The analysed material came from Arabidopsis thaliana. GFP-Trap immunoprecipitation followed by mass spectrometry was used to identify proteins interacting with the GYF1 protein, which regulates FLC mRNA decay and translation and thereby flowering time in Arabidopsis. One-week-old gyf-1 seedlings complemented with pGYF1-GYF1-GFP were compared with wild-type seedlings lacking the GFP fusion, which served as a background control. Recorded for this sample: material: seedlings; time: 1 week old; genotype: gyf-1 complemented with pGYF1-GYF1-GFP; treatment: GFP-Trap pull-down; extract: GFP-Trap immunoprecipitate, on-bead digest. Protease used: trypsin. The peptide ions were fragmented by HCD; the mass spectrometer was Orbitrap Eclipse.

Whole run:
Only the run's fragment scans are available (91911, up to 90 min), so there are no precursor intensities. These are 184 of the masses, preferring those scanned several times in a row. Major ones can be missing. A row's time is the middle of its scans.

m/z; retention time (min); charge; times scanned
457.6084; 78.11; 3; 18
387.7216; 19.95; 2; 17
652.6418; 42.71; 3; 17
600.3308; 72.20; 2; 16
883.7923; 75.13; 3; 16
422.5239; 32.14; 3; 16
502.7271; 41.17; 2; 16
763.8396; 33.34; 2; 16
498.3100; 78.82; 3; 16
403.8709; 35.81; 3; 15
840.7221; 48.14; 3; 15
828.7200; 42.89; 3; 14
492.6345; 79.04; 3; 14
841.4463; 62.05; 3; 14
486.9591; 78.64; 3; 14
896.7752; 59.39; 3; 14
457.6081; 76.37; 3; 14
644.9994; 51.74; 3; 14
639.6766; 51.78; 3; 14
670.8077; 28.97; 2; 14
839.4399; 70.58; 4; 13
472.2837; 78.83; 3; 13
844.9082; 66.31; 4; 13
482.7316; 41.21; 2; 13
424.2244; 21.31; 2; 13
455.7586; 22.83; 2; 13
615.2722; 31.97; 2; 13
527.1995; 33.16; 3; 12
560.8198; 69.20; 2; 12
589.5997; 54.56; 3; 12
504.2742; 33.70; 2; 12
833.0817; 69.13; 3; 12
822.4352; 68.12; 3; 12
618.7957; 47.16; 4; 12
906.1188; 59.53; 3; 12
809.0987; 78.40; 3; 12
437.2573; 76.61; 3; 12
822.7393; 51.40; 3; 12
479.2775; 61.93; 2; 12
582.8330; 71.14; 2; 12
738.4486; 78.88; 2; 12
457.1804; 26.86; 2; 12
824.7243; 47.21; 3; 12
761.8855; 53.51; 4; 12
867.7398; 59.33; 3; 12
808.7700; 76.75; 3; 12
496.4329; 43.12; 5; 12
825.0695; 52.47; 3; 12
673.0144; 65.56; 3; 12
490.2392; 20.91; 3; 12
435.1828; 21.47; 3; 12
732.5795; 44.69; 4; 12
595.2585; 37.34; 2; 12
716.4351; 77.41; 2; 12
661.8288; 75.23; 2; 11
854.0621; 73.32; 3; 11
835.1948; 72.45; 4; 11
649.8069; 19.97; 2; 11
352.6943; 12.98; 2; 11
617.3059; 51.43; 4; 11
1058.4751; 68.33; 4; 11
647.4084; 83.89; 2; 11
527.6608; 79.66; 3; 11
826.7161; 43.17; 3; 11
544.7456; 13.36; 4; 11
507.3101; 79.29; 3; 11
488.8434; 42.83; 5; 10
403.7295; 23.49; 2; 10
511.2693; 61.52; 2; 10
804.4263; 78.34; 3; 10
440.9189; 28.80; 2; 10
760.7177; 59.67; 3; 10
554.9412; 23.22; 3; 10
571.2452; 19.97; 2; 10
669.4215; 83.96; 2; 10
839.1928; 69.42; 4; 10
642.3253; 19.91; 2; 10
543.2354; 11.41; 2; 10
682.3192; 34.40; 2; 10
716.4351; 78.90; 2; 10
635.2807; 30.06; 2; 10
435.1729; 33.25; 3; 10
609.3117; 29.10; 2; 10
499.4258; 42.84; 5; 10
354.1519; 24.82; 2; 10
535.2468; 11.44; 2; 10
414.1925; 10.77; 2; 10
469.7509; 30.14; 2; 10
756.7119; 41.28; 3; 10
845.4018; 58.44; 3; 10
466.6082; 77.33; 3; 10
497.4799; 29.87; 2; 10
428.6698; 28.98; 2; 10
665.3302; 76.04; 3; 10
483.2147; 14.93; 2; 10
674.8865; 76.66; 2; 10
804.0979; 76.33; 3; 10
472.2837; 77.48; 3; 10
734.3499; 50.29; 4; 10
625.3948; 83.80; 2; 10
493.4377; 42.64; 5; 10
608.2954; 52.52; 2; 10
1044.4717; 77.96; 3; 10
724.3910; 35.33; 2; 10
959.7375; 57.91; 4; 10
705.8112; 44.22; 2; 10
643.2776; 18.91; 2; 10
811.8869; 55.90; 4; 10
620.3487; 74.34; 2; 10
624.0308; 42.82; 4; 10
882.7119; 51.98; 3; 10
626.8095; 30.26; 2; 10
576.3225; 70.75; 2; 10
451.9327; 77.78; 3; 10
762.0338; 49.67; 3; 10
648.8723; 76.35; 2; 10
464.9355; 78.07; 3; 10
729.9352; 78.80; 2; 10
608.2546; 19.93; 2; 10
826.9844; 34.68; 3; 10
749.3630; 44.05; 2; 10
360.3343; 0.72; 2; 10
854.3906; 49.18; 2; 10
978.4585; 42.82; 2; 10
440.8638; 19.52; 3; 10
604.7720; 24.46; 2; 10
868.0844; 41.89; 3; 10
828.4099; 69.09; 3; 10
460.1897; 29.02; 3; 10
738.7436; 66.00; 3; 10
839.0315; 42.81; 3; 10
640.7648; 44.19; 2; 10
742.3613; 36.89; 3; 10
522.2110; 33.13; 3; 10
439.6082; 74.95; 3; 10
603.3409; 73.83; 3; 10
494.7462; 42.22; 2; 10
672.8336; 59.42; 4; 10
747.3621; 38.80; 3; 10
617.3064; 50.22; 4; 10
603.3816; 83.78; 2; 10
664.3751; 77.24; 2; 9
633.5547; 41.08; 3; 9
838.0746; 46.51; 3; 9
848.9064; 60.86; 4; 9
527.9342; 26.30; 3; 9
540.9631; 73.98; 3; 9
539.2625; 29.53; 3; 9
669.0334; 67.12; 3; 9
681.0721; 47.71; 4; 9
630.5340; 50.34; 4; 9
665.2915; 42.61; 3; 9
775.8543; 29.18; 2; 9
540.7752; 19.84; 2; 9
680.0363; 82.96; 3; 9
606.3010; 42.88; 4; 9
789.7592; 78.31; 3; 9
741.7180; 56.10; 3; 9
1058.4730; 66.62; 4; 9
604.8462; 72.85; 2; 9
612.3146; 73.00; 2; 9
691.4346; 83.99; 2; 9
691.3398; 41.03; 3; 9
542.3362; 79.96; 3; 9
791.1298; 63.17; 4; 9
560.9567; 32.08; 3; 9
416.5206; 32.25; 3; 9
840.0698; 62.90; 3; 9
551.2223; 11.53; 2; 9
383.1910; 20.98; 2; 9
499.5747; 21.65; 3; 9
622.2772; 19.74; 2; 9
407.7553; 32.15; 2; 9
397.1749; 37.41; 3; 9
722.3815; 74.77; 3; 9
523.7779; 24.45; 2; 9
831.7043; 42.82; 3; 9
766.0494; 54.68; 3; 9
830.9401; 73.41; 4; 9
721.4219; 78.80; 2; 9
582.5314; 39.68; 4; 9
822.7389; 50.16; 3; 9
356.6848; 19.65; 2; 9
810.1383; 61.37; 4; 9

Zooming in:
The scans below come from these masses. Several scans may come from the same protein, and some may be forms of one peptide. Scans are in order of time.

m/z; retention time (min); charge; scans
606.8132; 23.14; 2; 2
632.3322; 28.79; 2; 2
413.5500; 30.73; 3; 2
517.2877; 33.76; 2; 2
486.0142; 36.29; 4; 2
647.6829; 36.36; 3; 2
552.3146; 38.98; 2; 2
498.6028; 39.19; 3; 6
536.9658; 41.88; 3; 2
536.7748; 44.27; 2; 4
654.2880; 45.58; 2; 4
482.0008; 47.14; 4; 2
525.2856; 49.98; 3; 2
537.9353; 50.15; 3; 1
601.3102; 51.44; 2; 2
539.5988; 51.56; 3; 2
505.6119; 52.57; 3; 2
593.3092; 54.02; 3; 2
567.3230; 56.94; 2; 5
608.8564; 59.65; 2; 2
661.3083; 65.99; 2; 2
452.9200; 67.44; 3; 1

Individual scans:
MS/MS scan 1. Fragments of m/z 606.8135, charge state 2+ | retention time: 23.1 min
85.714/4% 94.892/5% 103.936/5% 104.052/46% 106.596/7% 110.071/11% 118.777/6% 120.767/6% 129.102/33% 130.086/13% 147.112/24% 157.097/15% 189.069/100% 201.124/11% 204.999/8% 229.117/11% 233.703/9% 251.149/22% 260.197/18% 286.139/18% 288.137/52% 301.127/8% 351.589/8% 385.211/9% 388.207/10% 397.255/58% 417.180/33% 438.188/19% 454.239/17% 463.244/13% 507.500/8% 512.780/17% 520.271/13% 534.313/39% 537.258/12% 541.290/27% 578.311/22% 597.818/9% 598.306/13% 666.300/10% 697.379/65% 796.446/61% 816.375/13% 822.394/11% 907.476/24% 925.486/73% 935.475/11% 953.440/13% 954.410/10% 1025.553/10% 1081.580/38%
Potential peptides:
1. MGVEVYHHLK (prob. 0.99)
From: Bifunctional enolase 2/transcriptional activator (ENO2, P25696)
Labelled peaks:
ion	m/z
b2	189.07
y7	925.49
y5	697.38
y6	796.45
y3	397.26
b3	288.14
immonium M	104.05
y4	534.31
y9	1081.58
b4	417.18
y1-H2O	129.10
y9 2+	541.29
y7-H2O	907.48
y1	147.11
internal HL	251.15
internal YHH	438.19
internal GVE	286.14
y2	260.20
y7-H2O 2+	454.24
y8 2+	512.78
internal GV	157.10
precursor-NH3 2+	598.31
b7	816.38
y7 2+	463.24
b8	953.44
y1-NH3	130.09
internal VYHH	537.26
internal VE	229.12
internal VE-CO	201.12
immonium H	110.07
internal HHL	388.21
precursor-H2O 2+	597.82
internal YH	301.13

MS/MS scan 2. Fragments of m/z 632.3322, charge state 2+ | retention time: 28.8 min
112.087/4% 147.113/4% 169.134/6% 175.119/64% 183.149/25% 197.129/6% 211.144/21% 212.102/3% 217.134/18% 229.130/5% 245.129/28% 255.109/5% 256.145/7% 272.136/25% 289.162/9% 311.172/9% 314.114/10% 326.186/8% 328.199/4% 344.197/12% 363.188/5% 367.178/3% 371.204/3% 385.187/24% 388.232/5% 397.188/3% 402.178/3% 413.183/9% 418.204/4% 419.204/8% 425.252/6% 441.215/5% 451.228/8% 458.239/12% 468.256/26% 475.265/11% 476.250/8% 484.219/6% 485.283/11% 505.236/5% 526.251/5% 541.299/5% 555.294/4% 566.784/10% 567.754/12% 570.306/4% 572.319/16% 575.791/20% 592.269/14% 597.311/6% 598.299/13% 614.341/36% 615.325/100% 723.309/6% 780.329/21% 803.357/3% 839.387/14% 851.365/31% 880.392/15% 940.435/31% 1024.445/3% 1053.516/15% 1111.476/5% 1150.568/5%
Potential peptides:
1. LPLTGQQYSEK (prob. 0.99)
From: Chalcone--flavanone isomerase 1 (CHI1, P41088)
Labelled peaks:
ion	m/z
y8	940.44
a2	183.15
b2	211.14
y10 2+	575.79
y9	1053.52
y7	839.39
y10-H2O 2+	566.78
y10	1150.57
y3	363.19
y4	526.25
y1	147.11

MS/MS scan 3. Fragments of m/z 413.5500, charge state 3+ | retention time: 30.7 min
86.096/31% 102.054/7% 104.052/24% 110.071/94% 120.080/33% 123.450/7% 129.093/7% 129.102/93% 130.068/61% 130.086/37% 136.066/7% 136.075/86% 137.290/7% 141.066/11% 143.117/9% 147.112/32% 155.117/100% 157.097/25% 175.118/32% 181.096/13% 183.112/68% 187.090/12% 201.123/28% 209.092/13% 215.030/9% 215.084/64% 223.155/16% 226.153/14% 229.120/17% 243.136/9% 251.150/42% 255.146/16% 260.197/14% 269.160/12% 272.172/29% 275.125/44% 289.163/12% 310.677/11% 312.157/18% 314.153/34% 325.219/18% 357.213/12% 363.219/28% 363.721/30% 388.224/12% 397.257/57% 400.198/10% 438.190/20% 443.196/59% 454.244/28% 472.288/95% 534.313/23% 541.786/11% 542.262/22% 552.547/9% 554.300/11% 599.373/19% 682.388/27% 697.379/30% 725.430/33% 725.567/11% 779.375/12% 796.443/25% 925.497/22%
Compared with scan 1, this peptide measures about 26.02 Da heavier. The peaks in common include that scan's y1, y2, y3, y4, y5, y6 and y7. Shifted by that mass: scan 1's b2 to 215.08, b3 to 314.15, b4 to 443.20.
Potential peptides:
1. (+26)-MGVEVYHHLK (prob. 0.80)
From: Bifunctional enolase 2/transcriptional activator (ENO2, P25696), if the peptide is right
Labelled peaks:
ion	m/z
immonium H	110.07
y1-H2O	129.10
immonium Y	136.08
b2	215.08
a1	130.07
b4	443.20
y3	397.26
internal HH	275.13
internal HL	251.15
y1-NH3	130.09
b3	314.15
y1	147.11
immonium L/I	86.10
y5	697.38
y7-H2O 2+	454.24
internal VE-CO	201.12
internal GV	157.10
y6	796.44
immonium M	104.05
y4	534.31
b5	542.26
y7	925.50
internal YHH	438.19
internal VE	229.12
internal HL-CO	223.16
y2	260.20
a2	187.09
internal VYH	400.20
immonium E	102.05

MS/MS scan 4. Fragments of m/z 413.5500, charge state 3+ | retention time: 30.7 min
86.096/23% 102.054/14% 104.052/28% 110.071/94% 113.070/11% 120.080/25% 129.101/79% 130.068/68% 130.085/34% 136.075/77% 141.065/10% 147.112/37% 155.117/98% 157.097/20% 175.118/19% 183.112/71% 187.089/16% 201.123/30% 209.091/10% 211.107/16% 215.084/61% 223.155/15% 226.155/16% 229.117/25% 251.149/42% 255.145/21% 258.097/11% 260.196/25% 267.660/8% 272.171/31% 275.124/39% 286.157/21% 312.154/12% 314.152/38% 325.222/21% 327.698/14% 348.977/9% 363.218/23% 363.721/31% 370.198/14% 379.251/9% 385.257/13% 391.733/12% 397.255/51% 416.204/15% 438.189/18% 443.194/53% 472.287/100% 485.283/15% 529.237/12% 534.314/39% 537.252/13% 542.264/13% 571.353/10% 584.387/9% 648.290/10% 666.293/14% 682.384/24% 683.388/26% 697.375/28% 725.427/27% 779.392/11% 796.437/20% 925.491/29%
Compared with scan 1, this peptide measures about 26.02 Da heavier. Recurring here: that scan's y1, y2, y3, y4, y5, y6 and y7. Moved by the same mass: scan 1's b2 to 215.08, b3 to 314.15, b4 to 443.19.
Potential peptides:
1. (+26)-MGVEVYHHLK (prob. 0.90)
From: Bifunctional enolase 2/transcriptional activator (ENO2, P25696)
Labelled peaks:
ion	m/z
immonium H	110.07
y1-H2O	129.10
immonium Y	136.08
a1	130.07
b2	215.08
b4	443.19
y3	397.26
internal HL	251.15
internal HH	275.12
y4	534.31
b3	314.15
y1	147.11
y1-NH3	130.09
internal VE-CO	201.12
y7	925.49
immonium M	104.05
y5	697.38
y2	260.20
internal VE	229.12
immonium L/I	86.10
a3	286.16
internal GV	157.10
y6	796.44
internal YHH	438.19
internal VE-H2O	211.11
a2	187.09
internal HL-CO	223.16
immonium E	102.05
b5	542.26
internal VYHH	537.25
internal EVYH	529.24
y4 2+	267.66

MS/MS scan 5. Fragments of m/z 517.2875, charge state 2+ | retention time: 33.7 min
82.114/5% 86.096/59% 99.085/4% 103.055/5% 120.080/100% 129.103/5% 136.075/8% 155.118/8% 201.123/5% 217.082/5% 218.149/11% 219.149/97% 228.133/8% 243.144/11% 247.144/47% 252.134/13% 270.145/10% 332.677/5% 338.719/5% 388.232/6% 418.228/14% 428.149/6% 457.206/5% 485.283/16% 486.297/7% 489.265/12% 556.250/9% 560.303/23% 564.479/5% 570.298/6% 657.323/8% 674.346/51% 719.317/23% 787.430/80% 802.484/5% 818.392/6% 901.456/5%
Potential peptides:
1. FVINAAAEAK (prob. 0.99)
From: Cinnamoyl-CoA reductase 1 (CCR1, Q9S9N9)
Labelled peaks:
ion	m/z
immonium F	120.08
a2	219.15
y8	787.43
immonium L/I	86.10
y7	674.35
b2	247.14
y6	560.30
y4	418.23
y5	489.27
y2	218.15
y7-NH3	657.32
internal IN	228.13
y1-H2O	129.10
y2-NH3	201.12

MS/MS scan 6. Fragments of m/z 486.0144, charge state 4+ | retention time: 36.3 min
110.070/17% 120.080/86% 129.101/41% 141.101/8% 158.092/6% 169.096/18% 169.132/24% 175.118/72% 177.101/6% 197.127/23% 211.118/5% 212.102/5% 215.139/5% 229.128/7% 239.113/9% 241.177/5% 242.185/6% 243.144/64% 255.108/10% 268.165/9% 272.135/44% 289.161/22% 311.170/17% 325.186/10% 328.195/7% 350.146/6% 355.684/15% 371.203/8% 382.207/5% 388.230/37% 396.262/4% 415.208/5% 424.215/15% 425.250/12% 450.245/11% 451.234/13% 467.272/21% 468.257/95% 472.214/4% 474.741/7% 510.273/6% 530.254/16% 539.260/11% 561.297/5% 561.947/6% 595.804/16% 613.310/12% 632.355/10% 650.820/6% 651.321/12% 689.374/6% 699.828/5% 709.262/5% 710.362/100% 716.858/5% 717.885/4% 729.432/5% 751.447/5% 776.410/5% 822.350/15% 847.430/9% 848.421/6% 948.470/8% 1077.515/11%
Potential peptides:
1. IKPAVNQIETHPYFQR (prob. 0.99)
From: Putative NADPH dependent mannose 6-phosphate reductase (Q8LBG6)
Labelled peaks:
ion	m/z
y5	710.36
immonium F	120.08
y1	175.12
b4-NH3 2+	197.13
internal PA	169.10
immonium H	110.07
y8-H2O 2+	530.25
y9 2+	595.80
y6 2+	424.22
y5 2+	355.68
y10-NH3 2+	651.32
y4	613.31
y8 2+	539.26
y3	450.25
y8	1077.52
y6	847.43
internal TH	239.11
internal PAV	268.17
y7	948.47
internal PA-CO	141.10
y7 2+	474.74
y10-H2O 2+	650.82
y1-NH3	158.09
b2	242.19
internal PAVN	382.21
b7	751.45
internal TH-CO	211.12
y11 2+	716.86
internal KPAV	396.26

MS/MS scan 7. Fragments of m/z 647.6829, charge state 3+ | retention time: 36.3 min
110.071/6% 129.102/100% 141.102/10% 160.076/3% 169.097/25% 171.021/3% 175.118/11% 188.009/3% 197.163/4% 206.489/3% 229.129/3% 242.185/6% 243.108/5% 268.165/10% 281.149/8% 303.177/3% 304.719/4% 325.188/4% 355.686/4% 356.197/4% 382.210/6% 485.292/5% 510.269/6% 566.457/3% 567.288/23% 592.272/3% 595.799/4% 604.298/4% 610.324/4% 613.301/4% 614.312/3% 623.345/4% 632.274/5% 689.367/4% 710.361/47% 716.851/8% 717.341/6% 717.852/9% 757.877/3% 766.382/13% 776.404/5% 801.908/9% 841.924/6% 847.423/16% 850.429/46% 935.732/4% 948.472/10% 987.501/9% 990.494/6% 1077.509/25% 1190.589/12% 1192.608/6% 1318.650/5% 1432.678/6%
Same neutral mass as scan 6, in a different charge state and at about the same time. Shared peaks include scan 6's y4, y5, y5 2+, y6, y7, y8, y9 2+ and y11 2+.
Potential peptides:
1. IKPAVNQIETHPYFQR (prob. 0.99)
From: Putative NADPH dependent mannose 6-phosphate reductase (Q8LBG6)
Labelled peaks:
ion	m/z
y5	710.36
y14 2+	850.43
y8	1077.51
internal PA	169.10
y14 3+	567.29
y6	847.42
y12 2+	766.38
y9	1190.59
y1	175.12
y7	948.47
internal PAV	268.17
internal PA-CO	141.10
y13 2+	801.91
y11 2+	716.85
y14-NH3 2+	841.92
y11	1432.68
immonium H	110.07
b2	242.19
internal PAVNQ	510.27
internal PAVN	382.21
internal NQ	243.11
y10	1318.65
y9 2+	595.80
internal PAVNQI	623.35
y5 2+	355.69
y4	613.30
y2	303.18
y12-NH3 2+	757.88

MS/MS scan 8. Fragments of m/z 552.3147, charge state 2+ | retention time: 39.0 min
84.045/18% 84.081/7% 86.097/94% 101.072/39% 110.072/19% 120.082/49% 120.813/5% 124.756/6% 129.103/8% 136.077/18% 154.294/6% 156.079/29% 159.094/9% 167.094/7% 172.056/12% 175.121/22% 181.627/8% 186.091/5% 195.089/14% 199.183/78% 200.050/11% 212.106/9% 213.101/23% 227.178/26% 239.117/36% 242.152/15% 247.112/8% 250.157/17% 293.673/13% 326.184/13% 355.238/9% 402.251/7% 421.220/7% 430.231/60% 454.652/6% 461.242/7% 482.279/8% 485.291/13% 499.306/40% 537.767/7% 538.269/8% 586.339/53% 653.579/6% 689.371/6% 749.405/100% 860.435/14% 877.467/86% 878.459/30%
Potential peptides:
1. LLQYSPNLR (prob. 0.99)
From: Shaggy-related protein kinase alpha (ASK1, P43288) (or a close relative)
Labelled peaks:
ion	m/z
y6	749.41
immonium L/I	86.10
y7	877.47
a2	199.18
y7-H2O 2+	430.23
y5	586.34
y4	499.31
immonium Q	101.07
b2	227.18
y1	175.12
immonium Q-NH3	84.05
immonium Y	136.08
y4 2+	250.16
internal LQ	242.15
y7-NH3	860.44
y5 2+	293.67
b3	355.24
internal PN	212.11
y4-NH3	482.28
y3	402.25

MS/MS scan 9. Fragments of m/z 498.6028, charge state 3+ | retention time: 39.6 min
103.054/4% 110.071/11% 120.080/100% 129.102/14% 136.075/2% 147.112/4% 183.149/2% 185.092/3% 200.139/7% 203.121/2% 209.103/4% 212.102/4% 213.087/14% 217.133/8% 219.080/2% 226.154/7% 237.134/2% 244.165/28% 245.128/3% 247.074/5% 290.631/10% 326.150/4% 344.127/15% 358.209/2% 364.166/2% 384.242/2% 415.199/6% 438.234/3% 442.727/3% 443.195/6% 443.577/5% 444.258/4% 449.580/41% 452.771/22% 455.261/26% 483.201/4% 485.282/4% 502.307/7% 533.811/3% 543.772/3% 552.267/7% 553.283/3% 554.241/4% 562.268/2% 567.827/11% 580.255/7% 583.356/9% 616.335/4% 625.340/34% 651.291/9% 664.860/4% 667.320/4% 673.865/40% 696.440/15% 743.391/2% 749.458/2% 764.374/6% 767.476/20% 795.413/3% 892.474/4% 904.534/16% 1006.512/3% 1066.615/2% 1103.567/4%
Potential peptides:
1. FPDMVHALKPNPK (prob. 0.99)
From: Catalase-2 (CAT2, P25819) (or a close relative)
Labelled peaks:
ion	m/z
immonium F	120.08
y12 3+	449.58
y12 2+	673.87
y11 2+	625.34
y2	244.17
y4	455.26
y8 2+	452.77
y7	767.48
y8	904.53
internal PDM	344.13
y6	696.44
y1-H2O	129.10
internal PD	213.09
y10 2+	567.83
immonium H	110.07
y5	583.36
internal PDMVHA	651.29
a2	217.13
y2-H2O	226.15
internal PDMVH	580.26
y9 2+	502.31
internal PDMV	443.20
internal DM	247.07
y11-H2O 2+	616.34
y1	147.11
y12-H2O 2+	664.86
internal DMVH	483.20
y8-NH3 2+	444.26
internal HA	209.10
internal PN	212.10
internal PD-CO	185.09
y4-NH3	438.23
b2	245.13
y3	358.21
y7 2+	384.24
internal DM-CO	219.08
internal VH	237.13
b6 2+	364.17

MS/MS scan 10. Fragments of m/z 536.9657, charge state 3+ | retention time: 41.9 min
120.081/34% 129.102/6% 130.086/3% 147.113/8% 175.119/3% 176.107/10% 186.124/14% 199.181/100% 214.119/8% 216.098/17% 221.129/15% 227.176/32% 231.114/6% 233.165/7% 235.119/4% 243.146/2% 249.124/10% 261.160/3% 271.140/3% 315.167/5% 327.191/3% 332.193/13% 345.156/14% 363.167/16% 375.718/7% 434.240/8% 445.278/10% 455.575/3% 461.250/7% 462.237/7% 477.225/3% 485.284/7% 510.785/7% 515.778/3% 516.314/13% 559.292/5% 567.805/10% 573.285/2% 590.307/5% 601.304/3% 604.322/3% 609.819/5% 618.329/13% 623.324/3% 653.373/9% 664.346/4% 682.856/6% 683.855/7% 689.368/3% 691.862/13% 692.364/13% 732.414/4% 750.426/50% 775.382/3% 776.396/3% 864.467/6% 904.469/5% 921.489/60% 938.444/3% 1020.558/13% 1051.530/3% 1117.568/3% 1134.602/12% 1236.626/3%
Potential peptides:
1. IIFTNVGNPHALGQK (prob. 0.99)
From: Glutamate--glyoxylate aminotransferase 1 (GGAT1, Q9LR30) (or a close relative)
Labelled peaks:
ion	m/z
a2	199.18
y9	921.49
y7	750.43
immonium F	120.08
b2	227.18
internal TN	216.10
internal FTN	363.17
internal FT-CO	221.13
internal NV-CO	186.12
internal FTN-H2O	345.16
y13 2+ iso1	692.36
y13 2+	691.86
y5	516.31
y3	332.19
y10	1020.56
y12 2+	618.33
y11	1134.60
internal FT	249.12
y4	445.28
y11 2+	567.81
y6	653.37
internal NV	214.12
y1	147.11
y9 2+	461.25
internal IF-CO	233.17
y10 2+	510.79
y7 2+	375.72
internal FTNV	462.24
internal FT-H2O	231.11
y1-H2O	129.10
y13-H2O 2+	682.86
y8	864.47
y3-NH3	315.17
y9-NH3	904.47
y11-NH3 2+	559.29
y12-NH3 2+	609.82
internal PH	235.12
y6 2+	327.19
internal NVG	271.14
internal IF	261.16
internal PHALGQ	604.32
y1-NH3	130.09
y11-NH3	1117.57

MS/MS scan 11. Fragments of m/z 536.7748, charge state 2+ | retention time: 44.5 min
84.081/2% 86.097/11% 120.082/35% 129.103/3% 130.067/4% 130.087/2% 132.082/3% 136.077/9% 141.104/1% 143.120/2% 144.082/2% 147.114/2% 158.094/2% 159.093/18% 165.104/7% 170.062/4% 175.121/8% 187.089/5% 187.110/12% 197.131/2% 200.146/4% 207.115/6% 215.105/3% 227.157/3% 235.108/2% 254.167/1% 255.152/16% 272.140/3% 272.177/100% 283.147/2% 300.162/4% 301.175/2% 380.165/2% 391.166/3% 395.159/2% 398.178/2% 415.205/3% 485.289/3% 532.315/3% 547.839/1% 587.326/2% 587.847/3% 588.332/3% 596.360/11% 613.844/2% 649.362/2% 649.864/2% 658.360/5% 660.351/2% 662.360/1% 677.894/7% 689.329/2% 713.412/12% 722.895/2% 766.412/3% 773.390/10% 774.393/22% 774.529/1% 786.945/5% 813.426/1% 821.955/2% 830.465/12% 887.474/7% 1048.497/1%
Potential peptides:
1. WIDALSDPR (prob. 0.99)
From: Catalase-2 (CAT2, P25819)
Labelled peaks:
ion	m/z
y2	272.18
immonium W	159.09
y2-NH3	255.15
immonium L/I	86.10
y7	773.39
y1	175.12
y6	658.36
internal IDA	300.16
b3	415.21
y5	587.33
y1-NH3	158.09
y2-H2O	254.17

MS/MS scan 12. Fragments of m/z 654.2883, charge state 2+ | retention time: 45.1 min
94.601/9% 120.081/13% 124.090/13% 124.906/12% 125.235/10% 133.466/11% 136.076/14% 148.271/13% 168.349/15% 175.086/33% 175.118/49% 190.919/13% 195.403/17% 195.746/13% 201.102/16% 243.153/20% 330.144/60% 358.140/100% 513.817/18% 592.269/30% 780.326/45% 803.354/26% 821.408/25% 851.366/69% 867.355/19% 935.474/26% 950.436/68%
Potential peptides: none found

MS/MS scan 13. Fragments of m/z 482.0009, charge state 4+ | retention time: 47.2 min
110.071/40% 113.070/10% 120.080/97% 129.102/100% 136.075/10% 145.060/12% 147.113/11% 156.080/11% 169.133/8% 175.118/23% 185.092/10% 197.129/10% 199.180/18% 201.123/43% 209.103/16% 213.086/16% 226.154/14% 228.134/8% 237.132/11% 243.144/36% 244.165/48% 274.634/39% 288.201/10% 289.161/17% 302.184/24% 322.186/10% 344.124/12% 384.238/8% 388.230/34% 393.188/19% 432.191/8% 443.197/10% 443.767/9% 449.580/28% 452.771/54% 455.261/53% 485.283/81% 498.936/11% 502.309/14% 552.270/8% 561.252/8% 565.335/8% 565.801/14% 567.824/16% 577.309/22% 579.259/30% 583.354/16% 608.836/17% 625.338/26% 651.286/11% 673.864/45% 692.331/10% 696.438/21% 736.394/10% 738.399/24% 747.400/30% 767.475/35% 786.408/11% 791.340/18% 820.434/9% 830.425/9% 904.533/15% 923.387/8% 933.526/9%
Against scan 9, this peptide measures about 431.19 Da heavier. Shared peaks include scan 9's y7 2+, y8, y8 2+, y9 2+, y10 2+, y11 2+, y12 2+ and y12 3+.
Potential peptides:
1. DGMKFPDMVHALKPNPK (prob. 0.99)
From: Catalase-2 (CAT2, P25819) (or a close relative)
Labelled peaks:
ion	m/z
y1-H2O	129.10
immonium F	120.08
y8 2+	452.77
y4	455.26
y2	244.17
y12 2+	673.86
immonium H	110.07
y7	767.48
b5	579.26
y13 2+	747.40
y12 3+	449.58
y11 2+	625.34
y13-H2O 2+	738.40
y8 3+	302.18
y6	696.44
b7	791.34
internal PD	213.09
y10 2+	567.82
internal HA	209.10
y5	583.35
y8	904.53
y9 2+	502.31
y2-H2O	226.15
internal PDM	344.12
a2	145.06
internal PDMVHA	651.29
y1	147.11
internal PDMV	443.20
internal HAL	322.19
internal PD-CO	185.09
y4 2+	228.13
b4	432.19
b5-H2O	561.25
y7 2+	384.24

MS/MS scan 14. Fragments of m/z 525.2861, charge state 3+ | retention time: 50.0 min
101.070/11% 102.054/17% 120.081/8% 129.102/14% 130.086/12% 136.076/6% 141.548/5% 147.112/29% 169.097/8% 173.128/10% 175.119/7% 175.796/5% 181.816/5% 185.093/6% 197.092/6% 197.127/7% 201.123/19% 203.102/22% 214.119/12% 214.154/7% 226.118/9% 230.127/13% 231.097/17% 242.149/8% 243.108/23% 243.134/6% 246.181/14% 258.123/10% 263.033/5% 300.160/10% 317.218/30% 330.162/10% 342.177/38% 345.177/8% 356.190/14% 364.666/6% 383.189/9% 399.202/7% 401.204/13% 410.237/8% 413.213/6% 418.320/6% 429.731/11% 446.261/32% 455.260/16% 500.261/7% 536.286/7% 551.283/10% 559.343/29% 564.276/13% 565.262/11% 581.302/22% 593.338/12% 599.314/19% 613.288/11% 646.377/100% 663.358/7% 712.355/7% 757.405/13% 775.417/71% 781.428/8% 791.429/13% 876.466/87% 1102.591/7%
Potential peptides:
1. VNQIGSVTESIEAVK (prob. 0.99)
From: Bifunctional enolase 2/transcriptional activator (ENO2, P25696)
Labelled peaks:
ion	m/z
y6	646.38
y8	876.47
y7	775.42
b3	342.18
y4	446.26
y3	317.22
y1	147.11
y5	559.34
internal NQ	243.11
internal TE-CO	203.10
b6-H2O	581.30
internal VT	201.12
b6	599.31
internal TE	231.10
immonium E	102.05
b4	455.26
y2	246.18
y1-H2O	129.10
internal NQI	356.19
y7-H2O	757.41
internal SIEA	401.20
y1-NH3	130.09
b2	214.12
y8-H2O 2+	429.73
immonium Q	101.07
internal VT-CO	173.13
internal GSVT	345.18
internal QI	242.15
internal QI-CO	214.15
b2-NH3	197.09
internal NQIG	413.21
internal IE	243.13

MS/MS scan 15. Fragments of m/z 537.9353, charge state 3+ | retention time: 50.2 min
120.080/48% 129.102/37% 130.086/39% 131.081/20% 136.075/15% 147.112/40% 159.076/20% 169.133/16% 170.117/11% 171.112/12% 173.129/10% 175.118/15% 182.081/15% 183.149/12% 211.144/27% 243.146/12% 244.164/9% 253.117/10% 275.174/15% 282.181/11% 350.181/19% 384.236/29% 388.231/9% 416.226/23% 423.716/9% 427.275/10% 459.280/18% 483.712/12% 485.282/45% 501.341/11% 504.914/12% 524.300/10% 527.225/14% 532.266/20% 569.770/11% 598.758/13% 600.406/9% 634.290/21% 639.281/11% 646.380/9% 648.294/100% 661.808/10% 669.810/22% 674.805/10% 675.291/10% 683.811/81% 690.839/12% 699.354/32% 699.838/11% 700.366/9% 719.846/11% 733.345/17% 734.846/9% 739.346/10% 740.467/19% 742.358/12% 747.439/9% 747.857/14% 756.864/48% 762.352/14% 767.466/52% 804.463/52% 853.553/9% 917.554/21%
Potential peptides:
1. VNQIGSVTESIEAVK and a calcium ion in place of two protons (+37.947 Da), position not fixed by the fragments (prob. 0.35)
From: Bifunctional enolase 2/transcriptional activator (ENO2, P25696), if the peptide is right
Labelled peaks:
ion	m/z
y14 2+	756.86
y1	147.11
y1-NH3	130.09
y1-H2O	129.10
precursor-NH3 3+	532.27
y14-H2O 2+	747.86
y14 3+	504.91
y13-H2O 2+	690.84
y13 2+	699.84
y6	646.38

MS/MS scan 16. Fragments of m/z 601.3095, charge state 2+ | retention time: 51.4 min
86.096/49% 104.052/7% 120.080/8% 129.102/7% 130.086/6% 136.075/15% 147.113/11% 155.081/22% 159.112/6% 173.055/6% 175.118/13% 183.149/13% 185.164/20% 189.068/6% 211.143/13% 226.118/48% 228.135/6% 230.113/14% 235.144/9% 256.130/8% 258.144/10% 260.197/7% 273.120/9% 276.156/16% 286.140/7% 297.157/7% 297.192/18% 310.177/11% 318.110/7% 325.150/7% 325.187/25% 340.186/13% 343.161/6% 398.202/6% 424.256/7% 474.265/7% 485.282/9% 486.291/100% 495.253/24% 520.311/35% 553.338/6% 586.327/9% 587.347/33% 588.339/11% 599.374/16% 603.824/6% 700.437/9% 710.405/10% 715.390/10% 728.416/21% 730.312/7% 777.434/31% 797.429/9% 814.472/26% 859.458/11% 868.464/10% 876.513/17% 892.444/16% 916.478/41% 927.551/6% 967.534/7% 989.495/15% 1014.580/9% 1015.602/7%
Potential peptides:
1. GDLGMEIPIEK (prob. 0.99)
From: Pyruvate kinase (AXX17_At5g55530, A0A178UH02)
Labelled peaks:
ion	m/z
y4	486.29
immonium L/I	86.10
y8	916.48
y6	728.42
y5	599.37
y2	276.16
internal EIP	340.19
y1	147.11
y7	859.46
a3	258.14
y6-H2O	710.41
b4-H2O	325.15
internal GME	318.11
y1-H2O	129.10
immonium M	104.05
b3	286.14
b2	173.06
y1-NH3	130.09
b4	343.16

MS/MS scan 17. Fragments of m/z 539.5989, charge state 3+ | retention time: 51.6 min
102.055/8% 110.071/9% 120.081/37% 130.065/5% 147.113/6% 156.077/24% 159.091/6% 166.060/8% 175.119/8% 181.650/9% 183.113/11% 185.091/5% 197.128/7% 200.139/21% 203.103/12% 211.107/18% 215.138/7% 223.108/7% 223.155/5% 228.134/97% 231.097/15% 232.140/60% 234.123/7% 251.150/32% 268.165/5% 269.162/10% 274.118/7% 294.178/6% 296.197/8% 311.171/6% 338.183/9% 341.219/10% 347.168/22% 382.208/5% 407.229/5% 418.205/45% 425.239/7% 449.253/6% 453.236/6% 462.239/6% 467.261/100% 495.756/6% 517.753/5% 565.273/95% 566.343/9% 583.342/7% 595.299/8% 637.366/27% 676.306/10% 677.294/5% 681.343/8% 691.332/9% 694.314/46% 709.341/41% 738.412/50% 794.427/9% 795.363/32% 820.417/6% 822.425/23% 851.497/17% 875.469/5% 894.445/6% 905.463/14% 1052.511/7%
Potential peptides:
1. LHSWAGGLTEFADGR (prob. 0.99)
From: glucan endo-1,3-beta-D-glucosidase (At5g15870, Q9LFT3)
Labelled peaks:
ion	m/z
internal GGL	228.13
y5	565.27
y2	232.14
y6	694.31
y4	418.21
b7	709.34
immonium F	120.08
b2	251.15
y7	795.36
b8	822.43
y3	347.17
internal TE	231.10
b9-H2O	905.46
internal TE-CO	203.10
y6-H2O	676.31
immonium H	110.07
b7-H2O	691.33
b3	338.18
a8	794.43
a7	681.34
immonium E	102.06
y1	175.12
b5	595.30
internal LT	215.14
internal LT-H2O	197.13
b10	1052.51
internal SW	274.12
b9-H2O 2+	453.24
b9 2+	462.24
immonium W	159.09
a2	223.16
b10-H2O 2+	517.75
y6-NH3	677.29

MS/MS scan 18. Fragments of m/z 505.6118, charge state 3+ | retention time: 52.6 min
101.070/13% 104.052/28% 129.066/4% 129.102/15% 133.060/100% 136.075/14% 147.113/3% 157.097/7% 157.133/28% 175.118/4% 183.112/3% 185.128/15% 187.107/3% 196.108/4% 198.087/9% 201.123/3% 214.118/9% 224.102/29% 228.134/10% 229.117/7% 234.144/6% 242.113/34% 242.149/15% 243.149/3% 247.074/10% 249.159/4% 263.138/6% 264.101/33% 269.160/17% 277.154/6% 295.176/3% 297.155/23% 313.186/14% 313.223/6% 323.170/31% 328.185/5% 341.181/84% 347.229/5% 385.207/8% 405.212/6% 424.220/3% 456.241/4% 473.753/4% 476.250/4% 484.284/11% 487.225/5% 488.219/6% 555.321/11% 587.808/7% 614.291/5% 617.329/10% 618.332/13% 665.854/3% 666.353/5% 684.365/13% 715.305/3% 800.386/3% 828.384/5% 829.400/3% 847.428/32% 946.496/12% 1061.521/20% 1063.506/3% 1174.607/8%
Potential peptides:
1. LAGVLDVYEAHLSK (prob. 0.99)
From: Glutathione S-transferase F9 (GSTF9, O80852)
Labelled peaks:
ion	m/z
y7	847.43
a2	157.13
y9	1061.52
y5-H2O 2+	269.16
b3	242.15
y1-H2O	129.10
b2	185.13
immonium Y	136.08
y6	684.37
y8	946.50
y4	484.28
y5	555.32
internal AGV	228.13
y10	1174.61
internal GVLD	385.21
y10 2+	587.81
y2	234.14
internal VLD	328.19
y3	347.23
y6-H2O	666.35
y8 2+	473.75
y1	147.11
y12 2+	665.85
y7 2+	424.22

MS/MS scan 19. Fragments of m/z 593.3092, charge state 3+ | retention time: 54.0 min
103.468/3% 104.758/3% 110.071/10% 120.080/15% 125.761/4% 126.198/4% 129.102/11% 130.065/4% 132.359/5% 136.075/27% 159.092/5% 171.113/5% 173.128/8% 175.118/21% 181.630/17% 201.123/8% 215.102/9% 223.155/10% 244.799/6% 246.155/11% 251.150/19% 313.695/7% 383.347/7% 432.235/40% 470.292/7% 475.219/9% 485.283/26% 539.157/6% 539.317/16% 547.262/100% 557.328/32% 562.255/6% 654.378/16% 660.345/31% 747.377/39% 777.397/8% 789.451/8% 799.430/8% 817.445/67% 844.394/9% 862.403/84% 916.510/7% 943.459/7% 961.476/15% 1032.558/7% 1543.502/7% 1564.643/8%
Potential peptides:
1. KLVESPYVDSIDWAR (prob. 0.99)
From: 6-phosphogluconolactonase 3, chloroplastic (PGL3, Q84WW2)
Labelled peaks:
ion	m/z
y4	547.26
y7	862.40
b7	817.45
y3	432.24
y6	747.38
b5	557.33
y5	660.35
immonium Y	136.08
y1	175.12
b6	654.38
b5-H2O	539.32
y8	961.48
y2	246.16
y7-H2O	844.39
internal VD	215.10
internal PYVD	475.22
internal SI-CO	173.13
a7	789.45
internal SI	201.12
b7-H2O	799.43
b4	470.29
y8-H2O	943.46
b8	916.51
immonium W	159.09

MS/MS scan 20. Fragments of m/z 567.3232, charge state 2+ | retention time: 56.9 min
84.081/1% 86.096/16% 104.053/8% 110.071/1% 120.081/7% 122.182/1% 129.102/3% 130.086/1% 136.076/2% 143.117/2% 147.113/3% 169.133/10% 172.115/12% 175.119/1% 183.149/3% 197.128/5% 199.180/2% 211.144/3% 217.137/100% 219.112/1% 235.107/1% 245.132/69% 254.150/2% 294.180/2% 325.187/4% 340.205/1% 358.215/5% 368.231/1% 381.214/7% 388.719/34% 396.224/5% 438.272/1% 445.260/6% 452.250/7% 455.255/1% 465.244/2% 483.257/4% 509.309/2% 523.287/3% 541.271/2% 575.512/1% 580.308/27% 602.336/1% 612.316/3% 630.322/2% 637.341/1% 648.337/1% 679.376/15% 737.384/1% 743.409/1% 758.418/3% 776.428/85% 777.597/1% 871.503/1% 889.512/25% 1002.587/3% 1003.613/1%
Potential peptides:
1. MILPVGAASFK (prob. 0.99)
From: Bifunctional enolase 2/transcriptional activator (ENO2, P25696)
Labelled peaks:
ion	m/z
a2	217.14
y8	776.43
b2	245.13
y8 2+	388.72
y6	580.31
y9	889.51
immonium L/I	86.10
y7	679.38
internal PV-CO	169.13
immonium M	104.05
immonium F	120.08
y3	381.21
y4	452.25
y9 2+	445.26
internal PV	197.13
internal PVGAA	396.22
b3	358.22
internal PVGA	325.19
internal PVGAAS	483.26
y1	147.11
internal LP-CO	183.15
y1-H2O	129.10
y5	523.29
y8-H2O	758.42
internal LP	211.14
internal PVG	254.15
y2	294.18
y9-H2O	871.50
y1-NH3	130.09
b3-H2O	340.21
internal SF	235.11
immonium K-NH3	84.08

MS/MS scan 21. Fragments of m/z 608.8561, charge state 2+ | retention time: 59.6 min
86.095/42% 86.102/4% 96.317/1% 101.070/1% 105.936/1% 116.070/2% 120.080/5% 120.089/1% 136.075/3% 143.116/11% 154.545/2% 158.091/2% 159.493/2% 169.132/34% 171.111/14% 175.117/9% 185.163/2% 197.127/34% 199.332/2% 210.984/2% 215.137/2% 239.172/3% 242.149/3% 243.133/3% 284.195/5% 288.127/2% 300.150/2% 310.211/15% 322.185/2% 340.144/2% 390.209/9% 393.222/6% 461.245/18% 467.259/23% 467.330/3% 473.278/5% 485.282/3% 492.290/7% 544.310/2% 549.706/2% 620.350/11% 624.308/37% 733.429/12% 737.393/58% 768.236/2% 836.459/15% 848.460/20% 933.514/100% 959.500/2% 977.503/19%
Potential peptides:
1. GLIPVLYAGSAR (prob. 0.99)
From: Pyruvate kinase (AXX17_At5g55530, A0A178UH02)
Labelled peaks:
ion	m/z
y9	933.51
y7	737.39
immonium L/I	86.10
y6	624.31
internal PV-CO	169.13
internal PV	197.13
y9 2+	467.26
y5	461.25
y8	836.46
internal IPV	310.21
b2	171.11
a2	143.12
y4	390.21
y1	175.12
b3	284.20
internal PVLY	473.28
immonium Y	136.08
internal PVLYA	544.31
y1-NH3	158.09

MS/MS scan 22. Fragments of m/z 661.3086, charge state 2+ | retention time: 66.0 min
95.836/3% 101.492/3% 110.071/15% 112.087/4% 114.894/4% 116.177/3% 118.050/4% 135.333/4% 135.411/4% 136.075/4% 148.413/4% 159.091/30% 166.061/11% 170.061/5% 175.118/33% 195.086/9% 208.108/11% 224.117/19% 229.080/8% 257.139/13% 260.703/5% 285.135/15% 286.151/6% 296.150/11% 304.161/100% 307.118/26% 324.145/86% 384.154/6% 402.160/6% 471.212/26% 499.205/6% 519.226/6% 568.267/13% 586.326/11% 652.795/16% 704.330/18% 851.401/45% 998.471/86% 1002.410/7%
Potential peptides:
1. WHFFWVDER (prob. 0.99)
From: 6-phosphogluconolactonase 3, chloroplastic (PGL3, Q84WW2)
Labelled peaks:
ion	m/z
y2	304.16
b2	324.15
y7	998.47
y6	851.40
y1	175.12
immonium W	159.09
b3	471.21
y5	704.33
precursor-NH3 2+	652.80
internal HF	285.14
immonium H	110.07
internal HF-CO	257.14
y8 2+	568.27
a2	296.15
y2-H2O	286.15
y3-NH3	402.16
immonium R-NH3	112.09

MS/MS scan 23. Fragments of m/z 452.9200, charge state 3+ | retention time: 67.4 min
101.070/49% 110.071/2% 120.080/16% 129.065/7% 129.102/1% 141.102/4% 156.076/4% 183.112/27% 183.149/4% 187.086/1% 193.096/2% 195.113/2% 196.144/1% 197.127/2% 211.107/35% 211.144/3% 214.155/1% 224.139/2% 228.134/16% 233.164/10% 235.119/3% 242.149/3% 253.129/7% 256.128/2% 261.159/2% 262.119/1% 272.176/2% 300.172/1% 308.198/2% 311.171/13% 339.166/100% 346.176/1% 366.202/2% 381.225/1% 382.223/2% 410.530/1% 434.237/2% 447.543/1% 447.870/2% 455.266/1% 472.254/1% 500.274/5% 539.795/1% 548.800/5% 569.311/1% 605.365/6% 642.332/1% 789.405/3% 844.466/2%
Potential peptides:
1. FLPPLFNFKPH (prob. 0.98)
From: Shaggy-related protein kinase alpha (ASK1, P43288) (or a close relative)
Labelled peaks:
ion	m/z
immonium F	120.08
a2	233.16
y2	253.13
y8 2+	500.27
y9 2+	548.80
y1	156.08
y2-H2O	235.12
y6	789.41
b2	261.16
y9 3+	366.20
immonium H	110.07
y5	642.33
y3	381.23
b4	455.27

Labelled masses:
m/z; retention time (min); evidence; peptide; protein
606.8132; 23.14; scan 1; MGVEVYHHLK; ENO2
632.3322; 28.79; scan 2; LPLTGQQYSEK; CHI1
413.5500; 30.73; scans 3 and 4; (+26)-MGVEVYHHLK; ENO2
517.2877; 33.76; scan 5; FVINAAAEAK; CCR1
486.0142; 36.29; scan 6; IKPAVNQIETHPYFQR; Putative NADPH dependent mannose 6-phosphate reductase (Q8LBG6)
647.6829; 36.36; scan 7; IKPAVNQIETHPYFQR; Putative NADPH dependent mannose 6-phosphate reductase (Q8LBG6)
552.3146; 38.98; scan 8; LLQYSPNLR; ASK1 (or a close relative)
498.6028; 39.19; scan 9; FPDMVHALKPNPK; CAT2 (or a close relative)
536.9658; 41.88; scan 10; IIFTNVGNPHALGQK; GGAT1 (or a close relative)
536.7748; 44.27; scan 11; WIDALSDPR; CAT2
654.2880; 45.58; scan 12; not assigned; -
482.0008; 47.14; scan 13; DGMKFPDMVHALKPNPK; CAT2 (or a close relative)
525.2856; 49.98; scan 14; VNQIGSVTESIEAVK; ENO2
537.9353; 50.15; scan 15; VNQIGSVTESIEAVK + a calcium ion in place of two protons (+37.947 Da) (site open) (only a guess); ENO2, if the peptide is right
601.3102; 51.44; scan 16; GDLGMEIPIEK; Pyruvate kinase (A0A178UH02)
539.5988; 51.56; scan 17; LHSWAGGLTEFADGR; glucan endo-1,3-beta-D-glucosidase (Q9LFT3)
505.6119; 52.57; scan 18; LAGVLDVYEAHLSK; GSTF9
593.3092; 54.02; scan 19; KLVESPYVDSIDWAR; PGL3
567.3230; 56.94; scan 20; MILPVGAASFK; ENO2
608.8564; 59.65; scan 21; GLIPVLYAGSAR; Pyruvate kinase (A0A178UH02)
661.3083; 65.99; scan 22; WHFFWVDER; PGL3
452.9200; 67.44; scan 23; FLPPLFNFKPH; ASK1 (or a close relative)

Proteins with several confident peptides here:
- Scans 1, 4, 14 and 20: 3 peptides of Bifunctional enolase 2/transcriptional activator (ENO2, P25696). These scans cover residues 174-184, 189-198 and 353-367 of its 444 residues. Scans 3 and 15 may belong here too.
- Scans 8 and 23: 2 peptides of Shaggy-related protein kinase alpha (ASK1, P43288). These scans cover residues 333-341 and 368-378 of its 405 residues. Each could also come from a close relative.
- Scans 9, 11 and 13: 3 peptides of Catalase-2 (CAT2, P25819). These scans cover residues 147-163 and 450-458 of its 492 residues. 2 of the peptides could also come from a close relative.
- Scans 16 and 21: 2 peptides of Pyruvate kinase (AXX17_At5g55530, A0A178UH02). These scans cover residues 253-263 and 439-450 of its 498 residues.
- Scans 19 and 22: 2 peptides of 6-phosphogluconolactonase 3, chloroplastic (PGL3, Q84WW2). These scans cover residues 129-152 of its 325 residues.